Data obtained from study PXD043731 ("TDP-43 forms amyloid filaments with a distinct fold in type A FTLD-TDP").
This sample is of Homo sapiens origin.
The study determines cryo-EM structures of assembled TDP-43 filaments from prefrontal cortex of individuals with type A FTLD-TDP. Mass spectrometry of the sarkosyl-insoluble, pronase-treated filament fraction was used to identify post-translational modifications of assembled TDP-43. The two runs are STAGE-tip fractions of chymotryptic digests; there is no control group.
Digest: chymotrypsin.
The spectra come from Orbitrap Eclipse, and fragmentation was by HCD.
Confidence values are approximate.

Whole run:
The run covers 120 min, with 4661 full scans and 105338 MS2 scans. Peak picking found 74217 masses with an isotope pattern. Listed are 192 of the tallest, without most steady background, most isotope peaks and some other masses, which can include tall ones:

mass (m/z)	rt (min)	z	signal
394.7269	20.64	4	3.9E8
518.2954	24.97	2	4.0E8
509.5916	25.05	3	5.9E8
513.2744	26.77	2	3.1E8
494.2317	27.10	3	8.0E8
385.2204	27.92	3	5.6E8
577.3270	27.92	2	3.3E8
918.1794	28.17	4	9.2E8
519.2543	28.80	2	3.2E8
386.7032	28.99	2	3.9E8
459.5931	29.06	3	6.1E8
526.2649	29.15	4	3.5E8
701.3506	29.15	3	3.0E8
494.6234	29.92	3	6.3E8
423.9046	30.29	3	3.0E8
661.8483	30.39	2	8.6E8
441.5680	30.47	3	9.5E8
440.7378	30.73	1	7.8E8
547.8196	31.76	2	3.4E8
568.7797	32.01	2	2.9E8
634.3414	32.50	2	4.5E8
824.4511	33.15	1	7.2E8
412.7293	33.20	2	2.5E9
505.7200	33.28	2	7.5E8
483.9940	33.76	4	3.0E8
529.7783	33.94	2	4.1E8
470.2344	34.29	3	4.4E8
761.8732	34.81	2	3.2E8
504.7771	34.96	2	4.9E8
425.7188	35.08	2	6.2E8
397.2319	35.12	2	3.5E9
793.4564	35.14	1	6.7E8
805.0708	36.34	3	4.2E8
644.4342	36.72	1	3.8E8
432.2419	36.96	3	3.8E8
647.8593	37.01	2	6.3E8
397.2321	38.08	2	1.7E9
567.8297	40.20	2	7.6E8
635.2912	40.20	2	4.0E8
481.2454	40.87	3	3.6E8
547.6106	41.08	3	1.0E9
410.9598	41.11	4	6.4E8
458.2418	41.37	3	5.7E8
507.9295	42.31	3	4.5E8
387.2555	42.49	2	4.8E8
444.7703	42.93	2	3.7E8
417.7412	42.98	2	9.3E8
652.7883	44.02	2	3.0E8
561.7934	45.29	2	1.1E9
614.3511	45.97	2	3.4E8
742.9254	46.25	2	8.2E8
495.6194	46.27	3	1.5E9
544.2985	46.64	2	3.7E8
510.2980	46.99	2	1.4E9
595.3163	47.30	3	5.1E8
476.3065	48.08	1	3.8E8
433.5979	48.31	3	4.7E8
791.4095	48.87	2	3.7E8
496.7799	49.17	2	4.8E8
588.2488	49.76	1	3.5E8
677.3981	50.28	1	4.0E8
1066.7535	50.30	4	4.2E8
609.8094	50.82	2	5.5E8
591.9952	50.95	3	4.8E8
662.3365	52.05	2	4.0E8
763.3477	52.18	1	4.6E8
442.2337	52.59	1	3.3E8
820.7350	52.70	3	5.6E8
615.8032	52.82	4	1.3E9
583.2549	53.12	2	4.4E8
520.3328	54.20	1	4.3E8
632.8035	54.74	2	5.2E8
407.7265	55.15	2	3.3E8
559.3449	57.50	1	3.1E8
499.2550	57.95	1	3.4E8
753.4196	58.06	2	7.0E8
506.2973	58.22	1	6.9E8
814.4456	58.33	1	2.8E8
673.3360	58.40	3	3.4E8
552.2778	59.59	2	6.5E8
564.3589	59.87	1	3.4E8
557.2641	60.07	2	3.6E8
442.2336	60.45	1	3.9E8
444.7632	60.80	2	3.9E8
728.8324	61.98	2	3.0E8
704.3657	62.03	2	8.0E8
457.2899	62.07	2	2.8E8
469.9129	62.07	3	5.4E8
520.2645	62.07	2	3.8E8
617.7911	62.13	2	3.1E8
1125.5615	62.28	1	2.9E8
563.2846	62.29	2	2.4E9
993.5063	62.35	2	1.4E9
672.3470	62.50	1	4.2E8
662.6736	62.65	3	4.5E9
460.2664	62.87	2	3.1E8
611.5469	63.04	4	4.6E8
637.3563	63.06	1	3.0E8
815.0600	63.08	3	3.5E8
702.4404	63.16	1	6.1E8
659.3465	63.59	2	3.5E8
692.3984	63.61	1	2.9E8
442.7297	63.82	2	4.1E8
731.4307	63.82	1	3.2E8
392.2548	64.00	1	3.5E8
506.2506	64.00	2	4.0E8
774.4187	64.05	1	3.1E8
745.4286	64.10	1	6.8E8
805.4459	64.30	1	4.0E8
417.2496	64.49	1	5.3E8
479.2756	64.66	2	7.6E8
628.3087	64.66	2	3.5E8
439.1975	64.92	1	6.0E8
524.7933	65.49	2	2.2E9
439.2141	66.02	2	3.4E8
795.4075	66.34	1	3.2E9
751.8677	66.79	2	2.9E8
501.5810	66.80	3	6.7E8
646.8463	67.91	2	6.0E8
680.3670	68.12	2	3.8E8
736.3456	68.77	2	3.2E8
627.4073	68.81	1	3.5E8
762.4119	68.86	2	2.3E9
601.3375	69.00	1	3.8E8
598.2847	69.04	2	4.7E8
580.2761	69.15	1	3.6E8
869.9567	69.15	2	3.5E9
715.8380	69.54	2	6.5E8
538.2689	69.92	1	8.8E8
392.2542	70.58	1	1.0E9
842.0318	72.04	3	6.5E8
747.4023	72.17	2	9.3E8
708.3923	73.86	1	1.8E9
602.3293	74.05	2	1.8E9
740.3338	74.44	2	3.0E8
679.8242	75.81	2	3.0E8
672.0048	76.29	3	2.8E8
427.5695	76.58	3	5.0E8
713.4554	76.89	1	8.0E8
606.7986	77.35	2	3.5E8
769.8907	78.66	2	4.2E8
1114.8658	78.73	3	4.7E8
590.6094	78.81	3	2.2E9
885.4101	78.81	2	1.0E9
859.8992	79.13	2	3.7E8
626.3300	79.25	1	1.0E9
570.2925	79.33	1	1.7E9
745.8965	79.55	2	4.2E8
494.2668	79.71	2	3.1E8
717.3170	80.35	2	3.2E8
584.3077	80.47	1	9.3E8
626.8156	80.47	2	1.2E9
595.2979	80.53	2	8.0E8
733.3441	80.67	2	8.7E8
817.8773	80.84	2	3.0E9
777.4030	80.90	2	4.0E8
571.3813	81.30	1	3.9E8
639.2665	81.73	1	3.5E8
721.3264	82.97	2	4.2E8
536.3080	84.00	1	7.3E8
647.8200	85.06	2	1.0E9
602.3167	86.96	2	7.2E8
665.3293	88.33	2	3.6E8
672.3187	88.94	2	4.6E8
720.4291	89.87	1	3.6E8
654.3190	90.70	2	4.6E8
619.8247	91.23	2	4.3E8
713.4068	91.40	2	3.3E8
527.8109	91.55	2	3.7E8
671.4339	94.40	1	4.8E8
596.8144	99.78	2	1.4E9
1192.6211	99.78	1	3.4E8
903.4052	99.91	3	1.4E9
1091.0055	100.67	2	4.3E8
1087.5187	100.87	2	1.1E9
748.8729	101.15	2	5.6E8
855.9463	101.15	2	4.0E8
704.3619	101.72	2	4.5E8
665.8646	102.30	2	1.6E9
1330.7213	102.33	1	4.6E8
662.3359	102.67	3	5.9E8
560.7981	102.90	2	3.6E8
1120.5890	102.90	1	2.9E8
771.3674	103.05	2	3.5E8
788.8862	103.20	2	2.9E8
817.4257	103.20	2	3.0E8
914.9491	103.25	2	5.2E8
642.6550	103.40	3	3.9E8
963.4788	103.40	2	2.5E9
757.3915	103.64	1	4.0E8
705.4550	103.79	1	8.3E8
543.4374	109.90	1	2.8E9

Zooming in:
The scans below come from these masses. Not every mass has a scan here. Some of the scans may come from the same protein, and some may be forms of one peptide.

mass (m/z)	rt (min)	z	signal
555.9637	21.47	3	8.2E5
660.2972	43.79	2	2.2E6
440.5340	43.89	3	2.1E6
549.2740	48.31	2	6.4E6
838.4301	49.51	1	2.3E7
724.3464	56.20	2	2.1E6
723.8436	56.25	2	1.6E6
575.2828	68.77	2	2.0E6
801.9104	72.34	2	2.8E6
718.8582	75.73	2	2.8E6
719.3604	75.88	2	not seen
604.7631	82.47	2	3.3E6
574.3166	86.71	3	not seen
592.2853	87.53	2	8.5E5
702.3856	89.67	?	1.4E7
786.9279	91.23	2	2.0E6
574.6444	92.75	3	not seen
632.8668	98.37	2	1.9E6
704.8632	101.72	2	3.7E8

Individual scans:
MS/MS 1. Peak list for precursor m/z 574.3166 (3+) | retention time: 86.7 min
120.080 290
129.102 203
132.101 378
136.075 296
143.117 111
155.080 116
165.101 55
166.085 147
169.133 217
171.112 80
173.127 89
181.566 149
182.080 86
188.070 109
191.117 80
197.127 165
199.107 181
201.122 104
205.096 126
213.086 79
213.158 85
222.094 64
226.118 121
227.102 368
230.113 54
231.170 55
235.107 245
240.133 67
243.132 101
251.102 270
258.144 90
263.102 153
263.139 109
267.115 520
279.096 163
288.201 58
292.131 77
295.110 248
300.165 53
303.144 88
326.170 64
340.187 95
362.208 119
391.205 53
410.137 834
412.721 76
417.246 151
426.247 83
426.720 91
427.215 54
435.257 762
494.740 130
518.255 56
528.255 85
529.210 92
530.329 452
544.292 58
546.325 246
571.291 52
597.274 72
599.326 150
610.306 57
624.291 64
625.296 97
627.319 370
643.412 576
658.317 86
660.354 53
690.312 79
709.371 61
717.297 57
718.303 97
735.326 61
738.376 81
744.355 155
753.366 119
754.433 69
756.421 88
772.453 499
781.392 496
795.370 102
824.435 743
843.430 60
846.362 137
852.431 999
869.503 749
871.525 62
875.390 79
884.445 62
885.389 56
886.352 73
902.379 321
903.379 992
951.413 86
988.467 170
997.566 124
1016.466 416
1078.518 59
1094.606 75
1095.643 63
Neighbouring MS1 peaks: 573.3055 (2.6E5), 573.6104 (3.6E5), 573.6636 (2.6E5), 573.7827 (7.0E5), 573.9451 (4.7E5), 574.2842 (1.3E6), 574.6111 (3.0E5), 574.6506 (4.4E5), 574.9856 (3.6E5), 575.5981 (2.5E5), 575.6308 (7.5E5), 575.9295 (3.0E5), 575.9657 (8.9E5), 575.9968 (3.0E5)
Top candidate: NGERAVPGAPELLERL - 0.99
Source protein: Chronophin (PDXP, Q96GD0)
Assigned peaks: y1 at 132.101, internal PGA at 226.118, y2 at 288.201, internal PEL at 340.187, b8^2 at 391.205, y3 at 417.246, y7-H2O^2 at 426.247, b9^2 at 426.720, y7^2 at 435.257, b5 at 528.255, y4 at 530.329, a6 at 599.326, b6 at 627.319, y5 at 643.412, y6-H2O at 754.433, y6 at 772.453, b8 at 781.392, a9 at 824.435, b9 at 852.431, y7 at 869.503, y9 at 997.566, b11 at 1078.518, y10 at 1094.606

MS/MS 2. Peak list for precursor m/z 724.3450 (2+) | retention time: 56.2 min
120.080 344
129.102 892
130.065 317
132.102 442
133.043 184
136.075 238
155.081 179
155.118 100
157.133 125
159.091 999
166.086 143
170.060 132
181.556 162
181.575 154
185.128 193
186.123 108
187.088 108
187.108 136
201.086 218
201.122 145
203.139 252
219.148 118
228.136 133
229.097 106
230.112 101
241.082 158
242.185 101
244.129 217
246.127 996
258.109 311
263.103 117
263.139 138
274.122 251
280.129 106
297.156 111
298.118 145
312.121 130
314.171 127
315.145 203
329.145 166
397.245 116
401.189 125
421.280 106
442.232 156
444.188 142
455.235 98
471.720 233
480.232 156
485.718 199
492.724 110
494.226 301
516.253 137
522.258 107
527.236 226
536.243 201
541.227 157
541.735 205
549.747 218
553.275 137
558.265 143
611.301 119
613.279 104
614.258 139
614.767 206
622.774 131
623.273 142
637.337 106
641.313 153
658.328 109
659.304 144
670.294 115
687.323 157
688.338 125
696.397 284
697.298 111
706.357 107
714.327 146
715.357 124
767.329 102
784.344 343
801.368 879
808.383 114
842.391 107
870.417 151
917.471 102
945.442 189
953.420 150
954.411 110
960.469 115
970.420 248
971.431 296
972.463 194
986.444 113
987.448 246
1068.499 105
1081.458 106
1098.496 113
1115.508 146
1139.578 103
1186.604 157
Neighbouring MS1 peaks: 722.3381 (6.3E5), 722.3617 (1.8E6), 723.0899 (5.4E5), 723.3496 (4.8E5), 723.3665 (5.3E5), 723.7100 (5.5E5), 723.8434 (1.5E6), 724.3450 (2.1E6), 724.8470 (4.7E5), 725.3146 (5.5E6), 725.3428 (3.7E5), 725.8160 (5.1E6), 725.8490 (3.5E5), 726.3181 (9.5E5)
Top candidate: C(cam)LKNNGNWQEAL isolated at M+1 - 0.99
Source protein: tRNA methyltransferase 10 homolog C (TRMT10C, Q7L0Y3)
Assigned peaks: y1 at 132.102, a1 at 133.043, imm W at 159.091, y2-H2O at 185.128, y2 at 203.139, a2 at 246.127, b2 at 274.122, y3-H2O at 314.171, internal QEA at 329.145, b7^2 at 401.189, y4-H2O at 442.232, internal WQE at 444.188, b8-NH3^2 at 485.718, b8^2 at 494.226, b4 at 516.253, b9-NH3^2 at 549.747, b9^2 at 558.265, b5-NH3 at 613.279, b10-NH3^2 at 614.258, b10^2 at 622.774, b10^2 M+1 at 623.273, b6-NH3 at 670.294, b6 at 687.323, b7-NH3 at 784.344, b7 at 801.368, b8-NH3 at 970.420, b8-NH3 M+1 at 971.431, b8 at 987.448, b9 at 1115.508

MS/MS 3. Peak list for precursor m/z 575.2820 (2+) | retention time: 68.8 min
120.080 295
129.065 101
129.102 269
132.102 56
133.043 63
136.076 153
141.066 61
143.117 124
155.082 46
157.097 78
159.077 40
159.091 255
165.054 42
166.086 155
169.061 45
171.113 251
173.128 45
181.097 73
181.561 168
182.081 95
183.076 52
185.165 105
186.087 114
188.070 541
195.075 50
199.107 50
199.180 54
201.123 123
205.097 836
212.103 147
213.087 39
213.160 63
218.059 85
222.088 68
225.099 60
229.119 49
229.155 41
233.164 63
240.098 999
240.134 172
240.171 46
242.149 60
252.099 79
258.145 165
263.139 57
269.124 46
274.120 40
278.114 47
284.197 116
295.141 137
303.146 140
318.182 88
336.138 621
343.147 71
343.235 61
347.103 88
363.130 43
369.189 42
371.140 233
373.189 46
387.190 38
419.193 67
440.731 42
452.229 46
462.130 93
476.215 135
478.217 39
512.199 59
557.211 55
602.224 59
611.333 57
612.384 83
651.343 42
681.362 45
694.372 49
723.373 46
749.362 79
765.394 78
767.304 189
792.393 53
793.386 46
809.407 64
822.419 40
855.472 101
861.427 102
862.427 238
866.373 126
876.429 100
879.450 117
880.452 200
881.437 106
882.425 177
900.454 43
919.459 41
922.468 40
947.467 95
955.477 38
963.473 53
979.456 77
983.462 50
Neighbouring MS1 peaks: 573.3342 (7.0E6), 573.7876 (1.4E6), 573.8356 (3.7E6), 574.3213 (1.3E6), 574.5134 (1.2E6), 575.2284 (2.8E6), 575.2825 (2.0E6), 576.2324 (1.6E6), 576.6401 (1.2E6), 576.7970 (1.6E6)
Top candidate: AVLVGYDEHF - 0.85
Source protein: Chronophin (PDXP, Q96GD0)
Assigned peaks: imm F at 120.080, imm Y at 136.076, a2 at 143.117, y1 at 166.086, b2 at 171.113, b3 at 284.197, y2 at 303.146, y6 at 767.304, y7 at 866.373, y8 at 979.456

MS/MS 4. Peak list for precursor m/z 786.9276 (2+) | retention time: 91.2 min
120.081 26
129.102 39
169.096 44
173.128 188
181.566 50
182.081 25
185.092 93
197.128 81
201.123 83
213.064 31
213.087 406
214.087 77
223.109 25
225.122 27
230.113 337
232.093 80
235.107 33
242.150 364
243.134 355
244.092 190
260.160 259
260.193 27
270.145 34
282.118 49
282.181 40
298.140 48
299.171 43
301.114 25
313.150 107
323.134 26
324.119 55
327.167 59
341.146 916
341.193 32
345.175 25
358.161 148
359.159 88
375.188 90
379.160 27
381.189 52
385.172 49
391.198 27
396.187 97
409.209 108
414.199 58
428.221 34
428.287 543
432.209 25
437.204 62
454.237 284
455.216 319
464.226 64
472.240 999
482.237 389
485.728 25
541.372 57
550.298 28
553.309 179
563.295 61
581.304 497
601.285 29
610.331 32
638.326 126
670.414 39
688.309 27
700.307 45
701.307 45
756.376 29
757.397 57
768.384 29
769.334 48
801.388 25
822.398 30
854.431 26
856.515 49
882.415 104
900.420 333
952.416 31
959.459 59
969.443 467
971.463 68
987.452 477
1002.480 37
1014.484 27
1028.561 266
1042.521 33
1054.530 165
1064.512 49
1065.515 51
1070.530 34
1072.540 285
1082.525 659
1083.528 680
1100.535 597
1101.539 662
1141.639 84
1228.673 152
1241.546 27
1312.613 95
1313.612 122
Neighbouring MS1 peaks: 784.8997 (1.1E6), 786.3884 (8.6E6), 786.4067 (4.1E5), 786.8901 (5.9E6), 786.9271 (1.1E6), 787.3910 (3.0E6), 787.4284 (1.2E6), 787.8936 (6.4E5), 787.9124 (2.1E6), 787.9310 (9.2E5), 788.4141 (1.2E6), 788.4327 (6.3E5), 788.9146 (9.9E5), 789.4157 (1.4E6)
Top candidate: SGSISLGDSVEIPALK - 0.90
Source protein: Selenocysteine-specific elongation factor (EEFSEC, P57772)
Assigned peaks: y1-H2O at 129.102, b3 at 232.093, y2 at 260.193, b4-H2O at 327.167, b4 at 345.175, b5-H2O at 414.199, y4 at 428.287, b5 at 432.209, y5 at 541.372, y6 at 670.414, y8 at 856.515, b11-H2O at 1014.484, y10 at 1028.561, y11 at 1141.639, y12 at 1228.673

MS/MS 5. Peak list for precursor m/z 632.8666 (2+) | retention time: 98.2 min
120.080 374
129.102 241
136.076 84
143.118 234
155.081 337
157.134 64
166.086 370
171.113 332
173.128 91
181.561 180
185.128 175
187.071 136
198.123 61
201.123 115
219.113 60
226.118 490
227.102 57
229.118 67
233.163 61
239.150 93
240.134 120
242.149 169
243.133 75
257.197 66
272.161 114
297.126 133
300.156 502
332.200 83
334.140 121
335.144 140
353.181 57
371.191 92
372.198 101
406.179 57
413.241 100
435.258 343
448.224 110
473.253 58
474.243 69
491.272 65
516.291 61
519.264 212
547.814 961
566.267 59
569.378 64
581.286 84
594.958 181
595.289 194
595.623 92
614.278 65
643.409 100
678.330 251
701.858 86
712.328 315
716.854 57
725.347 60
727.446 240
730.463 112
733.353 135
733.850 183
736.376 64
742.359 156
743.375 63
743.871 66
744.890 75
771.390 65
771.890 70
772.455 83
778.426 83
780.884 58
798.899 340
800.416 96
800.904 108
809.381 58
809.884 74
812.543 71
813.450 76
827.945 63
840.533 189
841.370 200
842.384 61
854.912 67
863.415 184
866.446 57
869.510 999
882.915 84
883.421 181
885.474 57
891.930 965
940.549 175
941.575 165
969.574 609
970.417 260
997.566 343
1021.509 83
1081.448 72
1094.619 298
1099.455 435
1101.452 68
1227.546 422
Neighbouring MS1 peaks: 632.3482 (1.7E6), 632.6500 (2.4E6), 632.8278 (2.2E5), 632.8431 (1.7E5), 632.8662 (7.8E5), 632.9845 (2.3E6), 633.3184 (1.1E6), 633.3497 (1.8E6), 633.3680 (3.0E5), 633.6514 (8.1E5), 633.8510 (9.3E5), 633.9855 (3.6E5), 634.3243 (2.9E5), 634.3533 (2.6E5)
Compared with scan 1, the neutral mass is about 456.21 Da lighter. Recurring here: scan 1's y5, y6, y7, y7^2, y9 and y10. Moved by the same mass: that scan's b6 to 171.113 (b2 here).
Top candidate: AVPGAPELLERL - 0.99
Source protein: Chronophin (PDXP, Q96GD0)
Assigned peaks: a2 at 143.118, b2 at 171.113, internal PGA at 226.118, y7^2 at 435.258, y10^2 at 547.814, y5 at 643.409, y6 at 772.455, y7 at 869.510, y8 at 940.549, y9 at 997.566, y10 at 1094.619

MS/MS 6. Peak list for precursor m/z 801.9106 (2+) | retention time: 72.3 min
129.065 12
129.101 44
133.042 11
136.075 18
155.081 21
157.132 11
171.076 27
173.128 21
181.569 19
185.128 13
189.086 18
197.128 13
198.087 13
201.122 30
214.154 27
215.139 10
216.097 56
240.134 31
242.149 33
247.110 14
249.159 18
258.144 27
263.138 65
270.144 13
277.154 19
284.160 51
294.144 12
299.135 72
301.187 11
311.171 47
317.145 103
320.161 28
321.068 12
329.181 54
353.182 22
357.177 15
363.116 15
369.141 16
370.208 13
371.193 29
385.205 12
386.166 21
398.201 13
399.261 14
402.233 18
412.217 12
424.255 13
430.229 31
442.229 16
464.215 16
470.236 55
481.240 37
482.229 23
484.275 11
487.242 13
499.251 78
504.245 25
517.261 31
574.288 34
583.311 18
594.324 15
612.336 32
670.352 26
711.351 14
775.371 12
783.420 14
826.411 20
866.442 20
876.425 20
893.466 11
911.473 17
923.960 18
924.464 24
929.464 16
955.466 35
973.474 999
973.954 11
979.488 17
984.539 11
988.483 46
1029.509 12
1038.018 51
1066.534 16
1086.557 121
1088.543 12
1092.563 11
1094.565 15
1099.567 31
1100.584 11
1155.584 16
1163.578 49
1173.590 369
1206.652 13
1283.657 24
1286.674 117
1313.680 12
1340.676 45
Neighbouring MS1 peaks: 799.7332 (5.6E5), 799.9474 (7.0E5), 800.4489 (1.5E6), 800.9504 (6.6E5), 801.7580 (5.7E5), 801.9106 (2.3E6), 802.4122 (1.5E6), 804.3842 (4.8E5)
Top candidate: TSQISIPTRDPSGPF - 0.99
Source protein: Selenocysteine-specific elongation factor (EEFSEC, P57772)
Assigned peaks: internal GP at 155.081, b2-H2O at 171.076, internal IS-CO at 173.128, b2 at 189.086, internal SQ-H2O at 198.087, internal IS at 201.122, internal QI-CO at 214.154, internal SQ at 216.097, internal QI at 242.149, y2 at 263.138, b3-H2O at 299.135, internal SQI-H2O at 311.171, b3 at 317.145, y3 at 320.161, internal SQI at 329.181, a4 at 402.233, b4-H2O at 412.217, b4 at 430.229, internal PTRD at 470.236, y9^2 at 487.242, b5-H2O at 499.251, y5 at 504.245, b5 at 517.261, b6-H2O at 612.336, y7 at 775.371, y8 at 876.425, y9-H2O at 955.466, y9 at 973.474, b9 at 984.539, y10 at 1086.557, b10 at 1099.567, y11-H2O at 1155.584, y11 at 1173.590, b12 at 1283.657, y12 at 1286.674, b13 at 1340.676

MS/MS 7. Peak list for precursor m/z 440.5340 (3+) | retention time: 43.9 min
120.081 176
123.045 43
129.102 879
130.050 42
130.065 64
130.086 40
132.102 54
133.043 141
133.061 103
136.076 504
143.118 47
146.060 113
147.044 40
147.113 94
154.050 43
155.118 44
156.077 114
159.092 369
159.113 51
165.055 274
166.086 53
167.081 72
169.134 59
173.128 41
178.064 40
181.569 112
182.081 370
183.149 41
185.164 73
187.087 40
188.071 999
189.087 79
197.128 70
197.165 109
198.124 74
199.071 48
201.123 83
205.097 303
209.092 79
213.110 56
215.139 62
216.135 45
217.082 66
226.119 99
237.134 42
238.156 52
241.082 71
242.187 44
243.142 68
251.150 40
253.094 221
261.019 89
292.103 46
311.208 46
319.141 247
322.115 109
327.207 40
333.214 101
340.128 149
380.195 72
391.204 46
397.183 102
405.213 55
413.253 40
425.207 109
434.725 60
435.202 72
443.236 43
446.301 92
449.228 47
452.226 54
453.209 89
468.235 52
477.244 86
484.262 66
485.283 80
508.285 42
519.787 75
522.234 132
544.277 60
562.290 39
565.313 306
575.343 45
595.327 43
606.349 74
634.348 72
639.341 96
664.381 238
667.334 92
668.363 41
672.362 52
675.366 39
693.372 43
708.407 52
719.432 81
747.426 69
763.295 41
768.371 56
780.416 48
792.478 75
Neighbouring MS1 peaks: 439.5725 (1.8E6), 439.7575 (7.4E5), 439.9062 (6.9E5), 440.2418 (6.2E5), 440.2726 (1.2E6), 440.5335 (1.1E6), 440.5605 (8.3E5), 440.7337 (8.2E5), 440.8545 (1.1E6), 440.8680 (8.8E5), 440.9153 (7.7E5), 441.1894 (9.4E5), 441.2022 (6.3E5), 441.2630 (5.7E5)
Top candidate: SKLHEIC(cam)C(cam)SW - 0.85
Source protein: Protein phosphatase 1E (PPM1E, Q8WY54)
Assigned peaks: imm C(cam) at 133.043, imm W at 159.092, y1-H2O at 187.087, b2-H2O at 198.124, y1 at 205.097, b2 at 216.135, b3-H2O at 311.208, b7^2 at 434.725, b5 at 595.327, b6 at 708.407

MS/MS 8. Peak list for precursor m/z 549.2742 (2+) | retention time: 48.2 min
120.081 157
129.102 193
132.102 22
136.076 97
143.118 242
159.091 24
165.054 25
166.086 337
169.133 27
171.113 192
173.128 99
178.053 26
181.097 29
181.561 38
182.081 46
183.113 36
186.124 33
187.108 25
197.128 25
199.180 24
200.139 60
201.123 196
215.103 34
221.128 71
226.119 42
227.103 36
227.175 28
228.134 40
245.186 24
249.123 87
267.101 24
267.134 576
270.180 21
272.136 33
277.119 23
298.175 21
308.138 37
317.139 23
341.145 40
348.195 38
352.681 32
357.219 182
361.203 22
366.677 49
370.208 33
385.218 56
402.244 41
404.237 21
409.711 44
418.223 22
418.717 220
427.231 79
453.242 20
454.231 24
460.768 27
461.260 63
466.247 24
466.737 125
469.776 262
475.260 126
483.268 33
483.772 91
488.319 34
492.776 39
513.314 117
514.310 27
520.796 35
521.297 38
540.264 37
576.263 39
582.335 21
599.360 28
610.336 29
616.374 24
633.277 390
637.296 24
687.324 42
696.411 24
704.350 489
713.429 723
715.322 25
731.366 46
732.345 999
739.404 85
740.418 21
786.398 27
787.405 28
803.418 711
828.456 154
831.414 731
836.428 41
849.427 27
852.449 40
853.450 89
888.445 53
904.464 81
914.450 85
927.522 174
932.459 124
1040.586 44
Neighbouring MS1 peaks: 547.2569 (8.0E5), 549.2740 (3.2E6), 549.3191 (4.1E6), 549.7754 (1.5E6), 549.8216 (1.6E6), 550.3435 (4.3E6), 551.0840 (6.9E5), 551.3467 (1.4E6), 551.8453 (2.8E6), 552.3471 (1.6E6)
Top candidate: RC(cam)GTTGVVTF - 0.99
Source protein: Protein phosphatase 1E (PPM1E, Q8WY54)
Assigned peaks: imm F at 120.081, y1 at 166.086, y2-H2O at 249.123, y2 at 267.134, b6-H2O^2 at 308.138, b2 at 317.139, y3-H2O at 348.195, b7^2 at 366.677, b9^2 at 466.737, p-H2O^2 at 540.264, b6 at 633.277, a7 at 704.350, b7-NH3 at 715.322, b7 at 732.345, a8 at 803.418, b8 at 831.414, a9 at 904.464, b9-H2O at 914.450, b9 at 932.459

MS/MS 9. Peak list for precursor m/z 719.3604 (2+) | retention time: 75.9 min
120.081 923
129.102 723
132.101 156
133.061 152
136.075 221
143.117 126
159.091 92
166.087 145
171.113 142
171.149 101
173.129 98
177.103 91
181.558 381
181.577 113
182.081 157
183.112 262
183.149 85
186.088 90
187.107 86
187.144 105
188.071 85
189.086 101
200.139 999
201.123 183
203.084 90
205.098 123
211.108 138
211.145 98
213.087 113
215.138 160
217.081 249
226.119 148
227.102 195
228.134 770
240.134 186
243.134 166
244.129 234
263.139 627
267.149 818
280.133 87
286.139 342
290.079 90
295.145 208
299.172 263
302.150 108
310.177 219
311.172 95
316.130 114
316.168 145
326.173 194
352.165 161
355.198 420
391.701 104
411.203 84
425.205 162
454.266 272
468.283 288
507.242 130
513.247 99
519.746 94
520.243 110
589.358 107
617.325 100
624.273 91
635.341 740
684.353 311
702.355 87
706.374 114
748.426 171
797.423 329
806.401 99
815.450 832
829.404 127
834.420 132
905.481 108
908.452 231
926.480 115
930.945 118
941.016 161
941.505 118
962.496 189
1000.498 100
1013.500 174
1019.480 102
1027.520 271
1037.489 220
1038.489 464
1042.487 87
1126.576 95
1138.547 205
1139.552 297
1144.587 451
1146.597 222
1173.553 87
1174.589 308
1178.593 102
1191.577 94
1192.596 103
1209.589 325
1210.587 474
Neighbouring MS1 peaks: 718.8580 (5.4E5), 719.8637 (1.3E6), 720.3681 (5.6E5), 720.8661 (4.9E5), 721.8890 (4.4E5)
Top candidate: NLATEC(cam)LPLDKY isolated at M+1 - 0.99
Source protein: tRNA methyltransferase 10 homolog C (TRMT10C, Q7L0Y3)
Assigned peaks: imm Y at 136.075, y1 at 182.081, a2 at 200.139, b2-NH3 at 211.108, b2 at 228.134, b3 at 299.172, y2 at 310.177, internal PLD at 326.173, y3 at 425.205, internal PLDK at 454.266, y5-H2O at 617.325, y5 at 635.341, y6 at 748.426, y7 at 908.452, y8-H2O at 1019.480, y8 at 1037.489, y8 M+1 at 1038.489, y9 at 1138.547, y9 M+1 at 1139.552, y10-H2O at 1191.577, y10 at 1209.589, y10 M+1 at 1210.587

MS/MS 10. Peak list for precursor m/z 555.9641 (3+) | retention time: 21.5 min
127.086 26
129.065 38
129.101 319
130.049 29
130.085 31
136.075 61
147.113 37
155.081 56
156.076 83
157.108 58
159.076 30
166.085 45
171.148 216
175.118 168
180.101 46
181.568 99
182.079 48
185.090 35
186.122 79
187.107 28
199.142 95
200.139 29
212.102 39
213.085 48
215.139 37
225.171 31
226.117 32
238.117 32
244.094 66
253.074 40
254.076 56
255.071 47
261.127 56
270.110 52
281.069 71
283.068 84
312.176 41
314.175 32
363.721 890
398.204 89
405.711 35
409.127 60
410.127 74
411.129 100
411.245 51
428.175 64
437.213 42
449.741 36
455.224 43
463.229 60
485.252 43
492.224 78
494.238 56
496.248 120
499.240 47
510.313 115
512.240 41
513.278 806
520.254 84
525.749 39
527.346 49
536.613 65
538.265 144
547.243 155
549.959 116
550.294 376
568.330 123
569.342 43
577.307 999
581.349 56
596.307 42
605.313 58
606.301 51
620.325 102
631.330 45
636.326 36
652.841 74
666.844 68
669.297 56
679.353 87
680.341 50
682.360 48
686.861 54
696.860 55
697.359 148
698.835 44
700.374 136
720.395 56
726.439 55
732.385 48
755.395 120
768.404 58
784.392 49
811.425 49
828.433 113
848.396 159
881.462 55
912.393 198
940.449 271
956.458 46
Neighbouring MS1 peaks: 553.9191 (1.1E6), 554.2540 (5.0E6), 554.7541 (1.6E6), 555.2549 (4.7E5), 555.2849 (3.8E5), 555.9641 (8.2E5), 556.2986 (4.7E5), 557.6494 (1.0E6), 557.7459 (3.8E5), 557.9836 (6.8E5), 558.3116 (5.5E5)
Top candidate: RLAGDPSAGDGAAPRVR - 0.99
Source protein: Chronophin (PDXP, Q96GD0)
Assigned peaks: b2-NH3^2 at 127.086, internal AG at 129.065, y1-H2O at 157.108, internal SA at 159.076, y1 at 175.118, internal PS at 185.090, internal AGD at 244.094, internal GDP at 270.110, y7^2 at 363.721, internal PSAGD at 428.175, y9^2 at 449.741, b5-NH3 at 496.248, b11^2 at 499.240, y4-NH3 at 510.313, b5 at 513.278, b12-H2O^2 at 525.749, y4 at 527.346, p-H2O^3 at 549.959, p-NH3^3 at 550.294, y12^2 at 577.307, y5-NH3 at 581.349, b7-H2O at 679.353, b7-NH3 at 680.341, b15^2 at 696.860, b7 at 697.359, y7 at 726.439, y16^2 at 755.395, b8 at 768.404, y9-NH3 at 881.462, b10 at 940.449

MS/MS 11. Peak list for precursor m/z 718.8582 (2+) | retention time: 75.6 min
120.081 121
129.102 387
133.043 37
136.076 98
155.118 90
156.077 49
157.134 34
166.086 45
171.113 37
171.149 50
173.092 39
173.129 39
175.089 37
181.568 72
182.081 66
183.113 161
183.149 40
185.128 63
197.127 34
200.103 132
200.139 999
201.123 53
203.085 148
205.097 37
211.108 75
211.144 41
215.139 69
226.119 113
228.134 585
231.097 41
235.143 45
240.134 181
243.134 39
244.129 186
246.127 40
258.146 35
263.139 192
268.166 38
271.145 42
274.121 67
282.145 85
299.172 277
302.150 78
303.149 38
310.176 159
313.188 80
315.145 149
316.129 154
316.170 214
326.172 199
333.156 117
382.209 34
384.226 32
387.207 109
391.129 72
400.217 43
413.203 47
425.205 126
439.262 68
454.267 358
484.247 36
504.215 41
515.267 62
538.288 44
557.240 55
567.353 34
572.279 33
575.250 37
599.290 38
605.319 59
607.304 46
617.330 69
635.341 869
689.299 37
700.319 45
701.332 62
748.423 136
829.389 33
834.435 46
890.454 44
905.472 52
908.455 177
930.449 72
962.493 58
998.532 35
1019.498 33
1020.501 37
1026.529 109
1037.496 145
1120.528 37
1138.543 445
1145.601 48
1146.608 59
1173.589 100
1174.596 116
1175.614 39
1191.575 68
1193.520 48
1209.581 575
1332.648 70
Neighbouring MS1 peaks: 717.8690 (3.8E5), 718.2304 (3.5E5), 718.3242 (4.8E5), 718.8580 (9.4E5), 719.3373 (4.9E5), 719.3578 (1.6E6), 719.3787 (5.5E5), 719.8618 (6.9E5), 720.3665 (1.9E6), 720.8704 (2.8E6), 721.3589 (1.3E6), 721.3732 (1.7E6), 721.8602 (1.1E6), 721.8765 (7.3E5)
Top candidate: NLATEC(cam)LPLDKY - 0.99
Source protein: tRNA methyltransferase 10 homolog C (TRMT10C, Q7L0Y3)
Assigned peaks: imm C(cam) at 133.043, imm Y at 136.076, internal LA-CO at 157.134, internal AT at 173.092, y1 at 182.081, internal LP-CO at 183.149, internal LA at 185.128, a2 at 200.139, b2-NH3 at 211.108, internal LP at 211.144, b2 at 228.134, internal TE at 231.097, internal DK at 244.129, internal C(cam)L-CO at 246.127, internal C(cam)L at 274.121, b3-NH3 at 282.145, b3 at 299.172, y2 at 310.176, internal PLD at 326.172, b4-H2O at 382.209, internal TEC(cam) at 391.129, b4 at 400.217, y3 at 425.205, internal PLDK at 454.267, internal TEC(cam)L at 504.215, y4 at 538.288, y5-H2O at 617.330, y5 at 635.341, b6 at 689.299, y6 at 748.423, y7 at 908.455, y8 at 1037.496, y9-H2O at 1120.528, y9 at 1138.543, y10-H2O at 1191.575, y10 at 1209.581

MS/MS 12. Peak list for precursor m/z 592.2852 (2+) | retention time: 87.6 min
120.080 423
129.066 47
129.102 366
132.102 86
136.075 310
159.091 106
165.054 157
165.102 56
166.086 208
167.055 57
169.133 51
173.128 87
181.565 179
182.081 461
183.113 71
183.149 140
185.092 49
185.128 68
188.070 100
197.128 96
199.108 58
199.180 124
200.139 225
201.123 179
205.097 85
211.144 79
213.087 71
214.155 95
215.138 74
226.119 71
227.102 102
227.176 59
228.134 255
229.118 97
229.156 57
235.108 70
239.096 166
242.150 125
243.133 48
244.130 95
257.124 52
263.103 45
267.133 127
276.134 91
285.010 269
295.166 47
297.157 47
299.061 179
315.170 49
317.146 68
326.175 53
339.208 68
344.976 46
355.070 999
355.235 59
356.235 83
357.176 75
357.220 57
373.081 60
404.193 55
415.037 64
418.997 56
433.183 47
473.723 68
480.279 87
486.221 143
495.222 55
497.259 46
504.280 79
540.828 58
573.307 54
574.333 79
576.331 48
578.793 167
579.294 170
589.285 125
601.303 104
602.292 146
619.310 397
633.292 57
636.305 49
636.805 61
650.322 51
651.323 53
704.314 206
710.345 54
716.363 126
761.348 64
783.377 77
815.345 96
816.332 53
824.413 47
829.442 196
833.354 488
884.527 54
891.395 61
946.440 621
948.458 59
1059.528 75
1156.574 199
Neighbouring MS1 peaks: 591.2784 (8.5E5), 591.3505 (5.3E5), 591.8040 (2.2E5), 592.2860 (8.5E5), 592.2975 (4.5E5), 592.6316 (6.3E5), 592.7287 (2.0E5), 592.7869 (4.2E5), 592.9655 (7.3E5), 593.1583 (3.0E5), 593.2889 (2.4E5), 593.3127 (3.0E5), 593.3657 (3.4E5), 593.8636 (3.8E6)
Top candidate: NLEEFQQLY - 0.99
Source protein: Hippocalcin-like protein 4 (HPCAL4, Q9UM19) (or a close relative)
Assigned peaks: imm F at 120.080, imm Y at 136.075, y1 at 182.081, a2 at 200.139, b2 at 228.134, y2 at 295.166, b3 at 357.176, b4 at 486.221, b5 at 633.292, b6 at 761.348
Probably co-isolated: KDLFDPIIEDRHGGY (3+), giving b2 at 244.130, y4 at 433.183, b4 at 504.280, y5 at 589.285, b5 at 619.310, y6 at 704.314, b6 at 716.363, b7 at 829.442, y7 at 833.354, y8 at 946.440, y9 at 1059.528, y10 at 1156.574

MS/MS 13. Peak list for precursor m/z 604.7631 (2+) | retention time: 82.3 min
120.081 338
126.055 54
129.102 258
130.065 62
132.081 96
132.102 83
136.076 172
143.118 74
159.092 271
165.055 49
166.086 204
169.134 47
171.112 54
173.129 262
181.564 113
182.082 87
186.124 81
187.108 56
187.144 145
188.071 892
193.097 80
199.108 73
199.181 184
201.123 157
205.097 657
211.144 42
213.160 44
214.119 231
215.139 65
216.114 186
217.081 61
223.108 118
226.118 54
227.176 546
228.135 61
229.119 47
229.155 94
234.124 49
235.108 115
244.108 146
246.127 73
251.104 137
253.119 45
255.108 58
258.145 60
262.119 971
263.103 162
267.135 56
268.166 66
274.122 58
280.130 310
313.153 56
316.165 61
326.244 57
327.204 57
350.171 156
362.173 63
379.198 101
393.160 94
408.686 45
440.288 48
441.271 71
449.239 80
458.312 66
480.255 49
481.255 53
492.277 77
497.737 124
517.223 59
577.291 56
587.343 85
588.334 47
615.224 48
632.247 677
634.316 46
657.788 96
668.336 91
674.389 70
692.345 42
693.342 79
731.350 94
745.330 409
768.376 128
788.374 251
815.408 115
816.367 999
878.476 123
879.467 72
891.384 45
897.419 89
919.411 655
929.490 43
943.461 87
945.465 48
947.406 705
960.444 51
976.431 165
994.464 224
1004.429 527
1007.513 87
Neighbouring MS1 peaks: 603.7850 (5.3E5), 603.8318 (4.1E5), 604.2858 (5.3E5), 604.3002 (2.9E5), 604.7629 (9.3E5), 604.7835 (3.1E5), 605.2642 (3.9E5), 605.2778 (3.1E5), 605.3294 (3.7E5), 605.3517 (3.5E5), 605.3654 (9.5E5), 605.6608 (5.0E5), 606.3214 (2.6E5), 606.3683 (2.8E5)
Top candidate: DRNMDIAMGW - 0.99
Source protein: tRNA methyltransferase 10 homolog C (TRMT10C, Q7L0Y3)
Assigned peaks: imm W at 159.092, y1 at 205.097, y2-H2O at 244.108, b2-NH3 at 255.108, y2 at 262.119, y3 at 393.160, b7^2 at 408.686, b4 at 517.223, b5-NH3 at 615.224, b5 at 632.247, b6 at 745.330, a7 at 788.374, b7 at 816.367, a8 at 919.411, b8 at 947.406, a9 at 976.431, b9 at 1004.429

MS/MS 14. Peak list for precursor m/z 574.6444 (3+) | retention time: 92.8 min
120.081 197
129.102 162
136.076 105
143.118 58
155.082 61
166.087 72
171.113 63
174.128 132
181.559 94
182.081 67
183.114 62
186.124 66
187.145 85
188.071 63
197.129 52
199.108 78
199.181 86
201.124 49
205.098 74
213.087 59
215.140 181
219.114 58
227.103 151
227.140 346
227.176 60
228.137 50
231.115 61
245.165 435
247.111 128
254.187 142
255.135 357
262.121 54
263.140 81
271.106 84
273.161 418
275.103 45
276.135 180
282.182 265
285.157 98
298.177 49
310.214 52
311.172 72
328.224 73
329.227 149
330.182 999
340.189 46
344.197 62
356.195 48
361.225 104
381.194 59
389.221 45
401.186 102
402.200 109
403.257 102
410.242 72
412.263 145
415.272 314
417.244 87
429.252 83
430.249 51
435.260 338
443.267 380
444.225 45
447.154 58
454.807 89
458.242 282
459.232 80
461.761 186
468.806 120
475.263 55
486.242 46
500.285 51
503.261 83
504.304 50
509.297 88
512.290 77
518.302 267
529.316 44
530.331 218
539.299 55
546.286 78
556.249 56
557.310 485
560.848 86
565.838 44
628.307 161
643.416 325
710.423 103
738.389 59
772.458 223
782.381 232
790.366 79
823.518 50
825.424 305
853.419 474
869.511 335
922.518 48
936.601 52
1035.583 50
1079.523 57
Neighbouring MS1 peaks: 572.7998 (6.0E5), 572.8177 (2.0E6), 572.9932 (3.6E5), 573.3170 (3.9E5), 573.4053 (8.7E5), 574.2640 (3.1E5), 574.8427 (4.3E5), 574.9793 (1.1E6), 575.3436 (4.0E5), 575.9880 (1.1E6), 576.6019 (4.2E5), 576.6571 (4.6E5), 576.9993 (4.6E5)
Relative to scan 1, this peptide measures about 0.98 Da heavier. Recurring here: that scan's y3, y4, y5, y6, y7 and y7^2. Shifted by that mass: that scan's b6 to 628.307, b8 to 782.381, b9 to 853.419, b11 to 1079.523.
Top candidate: N(deam)GERAVPGAPELLERL - 0.90
Source protein: Chronophin (PDXP, Q96GD0)
Assigned peaks: y3 at 417.244, y7^2 at 435.260, y4 at 530.331, y10-NH3^2 at 539.299, b6 at 628.307, y5 at 643.416, y6 at 772.458, b8 at 782.381, a9 at 825.424, b9 at 853.419, y7 at 869.511, b11 at 1079.523

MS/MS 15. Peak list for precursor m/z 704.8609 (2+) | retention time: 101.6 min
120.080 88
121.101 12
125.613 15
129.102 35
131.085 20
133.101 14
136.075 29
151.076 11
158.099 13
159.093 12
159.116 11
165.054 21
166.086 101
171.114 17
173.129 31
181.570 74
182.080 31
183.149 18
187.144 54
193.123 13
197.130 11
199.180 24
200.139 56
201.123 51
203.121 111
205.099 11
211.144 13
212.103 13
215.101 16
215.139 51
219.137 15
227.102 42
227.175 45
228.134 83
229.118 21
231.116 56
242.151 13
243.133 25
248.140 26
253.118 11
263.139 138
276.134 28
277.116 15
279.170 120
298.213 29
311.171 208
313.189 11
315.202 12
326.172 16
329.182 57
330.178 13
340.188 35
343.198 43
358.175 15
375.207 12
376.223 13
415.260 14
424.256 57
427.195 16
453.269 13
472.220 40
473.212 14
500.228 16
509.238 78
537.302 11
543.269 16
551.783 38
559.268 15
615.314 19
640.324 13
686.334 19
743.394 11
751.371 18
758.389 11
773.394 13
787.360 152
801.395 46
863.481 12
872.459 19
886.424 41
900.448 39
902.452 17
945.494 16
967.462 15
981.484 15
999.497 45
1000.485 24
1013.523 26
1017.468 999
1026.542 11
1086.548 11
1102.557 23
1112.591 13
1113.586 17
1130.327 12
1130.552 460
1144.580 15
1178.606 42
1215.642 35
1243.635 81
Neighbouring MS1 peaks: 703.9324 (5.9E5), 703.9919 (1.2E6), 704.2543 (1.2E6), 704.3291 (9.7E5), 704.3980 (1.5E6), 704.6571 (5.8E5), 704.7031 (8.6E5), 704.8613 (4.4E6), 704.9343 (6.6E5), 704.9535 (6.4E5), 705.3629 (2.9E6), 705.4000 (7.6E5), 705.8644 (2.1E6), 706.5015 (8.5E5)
Top candidate: MVGDRLETDILF - 0.99
Source protein: Chronophin (PDXP, Q96GD0) (or a close relative)
Assigned peaks: imm F at 120.080, y1 at 166.086, internal IL-CO at 199.180, internal DI-CO at 201.123, a2 at 203.121, internal LE-CO at 215.139, internal IL at 227.175, internal DI at 229.118, b2 at 231.116, internal LE at 243.133, y2 at 279.170, b9-H2O^2 at 500.228, b9^2 at 509.238, b5 at 559.268, a7 at 773.394, b7 at 801.395, b9 at 1017.468, a10 at 1102.557, b10 at 1130.552, y10 at 1178.606, a11 at 1215.642, b11 at 1243.635

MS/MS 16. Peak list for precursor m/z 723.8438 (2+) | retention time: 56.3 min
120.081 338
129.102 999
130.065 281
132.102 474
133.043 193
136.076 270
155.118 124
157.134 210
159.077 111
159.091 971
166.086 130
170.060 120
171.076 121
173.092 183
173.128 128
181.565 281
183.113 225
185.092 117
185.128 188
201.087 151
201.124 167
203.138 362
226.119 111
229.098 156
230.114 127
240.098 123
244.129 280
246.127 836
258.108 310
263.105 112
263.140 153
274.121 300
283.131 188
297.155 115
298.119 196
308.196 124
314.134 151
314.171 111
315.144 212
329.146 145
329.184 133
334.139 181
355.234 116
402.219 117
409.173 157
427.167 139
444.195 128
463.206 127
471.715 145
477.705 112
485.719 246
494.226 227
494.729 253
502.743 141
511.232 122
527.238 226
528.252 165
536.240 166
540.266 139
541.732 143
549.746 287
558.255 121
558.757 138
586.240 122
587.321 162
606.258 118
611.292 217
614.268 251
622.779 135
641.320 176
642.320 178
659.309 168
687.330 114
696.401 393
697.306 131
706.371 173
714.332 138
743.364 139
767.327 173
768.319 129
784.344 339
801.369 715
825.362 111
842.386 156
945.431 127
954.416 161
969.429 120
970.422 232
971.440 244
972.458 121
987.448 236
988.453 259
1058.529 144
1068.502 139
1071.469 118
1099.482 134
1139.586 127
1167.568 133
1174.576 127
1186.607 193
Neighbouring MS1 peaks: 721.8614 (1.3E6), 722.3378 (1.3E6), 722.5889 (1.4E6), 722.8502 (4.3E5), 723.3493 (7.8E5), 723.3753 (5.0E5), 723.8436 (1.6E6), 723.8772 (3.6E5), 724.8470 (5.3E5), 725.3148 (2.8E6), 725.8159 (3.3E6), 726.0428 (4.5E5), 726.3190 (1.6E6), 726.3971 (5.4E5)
Top candidate: C(cam)LKNNGNWQEAL - 0.98
Source protein: tRNA methyltransferase 10 homolog C (TRMT10C, Q7L0Y3)
Assigned peaks: y1 at 132.102, a1 at 133.043, imm W at 159.091, y2-H2O at 185.128, y2 at 203.138, a2 at 246.127, b2 at 274.121, y3-H2O at 314.171, internal QEA at 329.146, b3 at 402.219, b8-NH3^2 at 485.719, b8^2 at 494.226, b8^2 M+1 at 494.729, b9-NH3^2 at 549.746, b9^2 at 558.255, b9^2 M+1 at 558.757, b10-NH3^2 at 614.268, b10^2 at 622.779, b6 at 687.330, b7-NH3 at 784.344, b7 at 801.369, b8-H2O at 969.429, b8-NH3 at 970.422, b8 at 987.448, b8 M+1 at 988.453

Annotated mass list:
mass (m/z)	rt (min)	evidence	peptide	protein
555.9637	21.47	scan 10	RLAGDPSAGDGAAPRVR	PDXP
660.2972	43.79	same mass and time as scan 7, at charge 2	SKLHEIC(cam)C(cam)SW	PPM1E
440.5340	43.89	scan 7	SKLHEIC(cam)C(cam)SW	PPM1E
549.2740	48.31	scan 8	RC(cam)GTTGVVTF	PPM1E
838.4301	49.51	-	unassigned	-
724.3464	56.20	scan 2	C(cam)LKNNGNWQEAL isolated at M+1	TRMT10C
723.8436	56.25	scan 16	C(cam)LKNNGNWQEAL	TRMT10C
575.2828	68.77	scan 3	AVLVGYDEHF	PDXP
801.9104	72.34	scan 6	TSQISIPTRDPSGPF	EEFSEC
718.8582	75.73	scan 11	NLATEC(cam)LPLDKY	TRMT10C
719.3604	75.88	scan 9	NLATEC(cam)LPLDKY isolated at M+1	TRMT10C
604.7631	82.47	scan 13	DRNMDIAMGW	TRMT10C
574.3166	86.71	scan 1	NGERAVPGAPELLERL	PDXP
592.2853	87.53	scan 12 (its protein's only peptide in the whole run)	NLEEFQQLY	HPCAL4 (or a close relative) (rests on one peptide)
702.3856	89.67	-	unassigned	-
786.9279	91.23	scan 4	SGSISLGDSVEIPALK	EEFSEC
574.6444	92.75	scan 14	N(deam)GERAVPGAPELLERL	PDXP
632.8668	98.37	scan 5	AVPGAPELLERL	PDXP
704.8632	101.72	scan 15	MVGDRLETDILF	PDXP (or a close relative)

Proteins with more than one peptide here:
- Scans 1, 3, 5, 10, 14 and 15: 5 peptides of Chronophin (PDXP, Q96GD0). These scans cover residues 32-47, 128-154 and 235-246 of its 296 residues. 1 of the peptides could also come from a close relative.
- Scans 2, 9, 11, 13 and 16: 3 peptides of tRNA methyltransferase 10 homolog C (TRMT10C, Q7L0Y3). These scans cover residues 184-193, 330-341 and 362-373 of its 403 residues.
- Scans 4 and 6: 2 peptides of Selenocysteine-specific elongation factor (EEFSEC, P57772). These scans cover residues 210-224 and 247-262 of its 596 residues.
- Scans 7 and 8: 2 peptides of Protein phosphatase 1E (PPM1E, Q8WY54). These scans cover residues 207-216 and 327-336 of its 755 residues.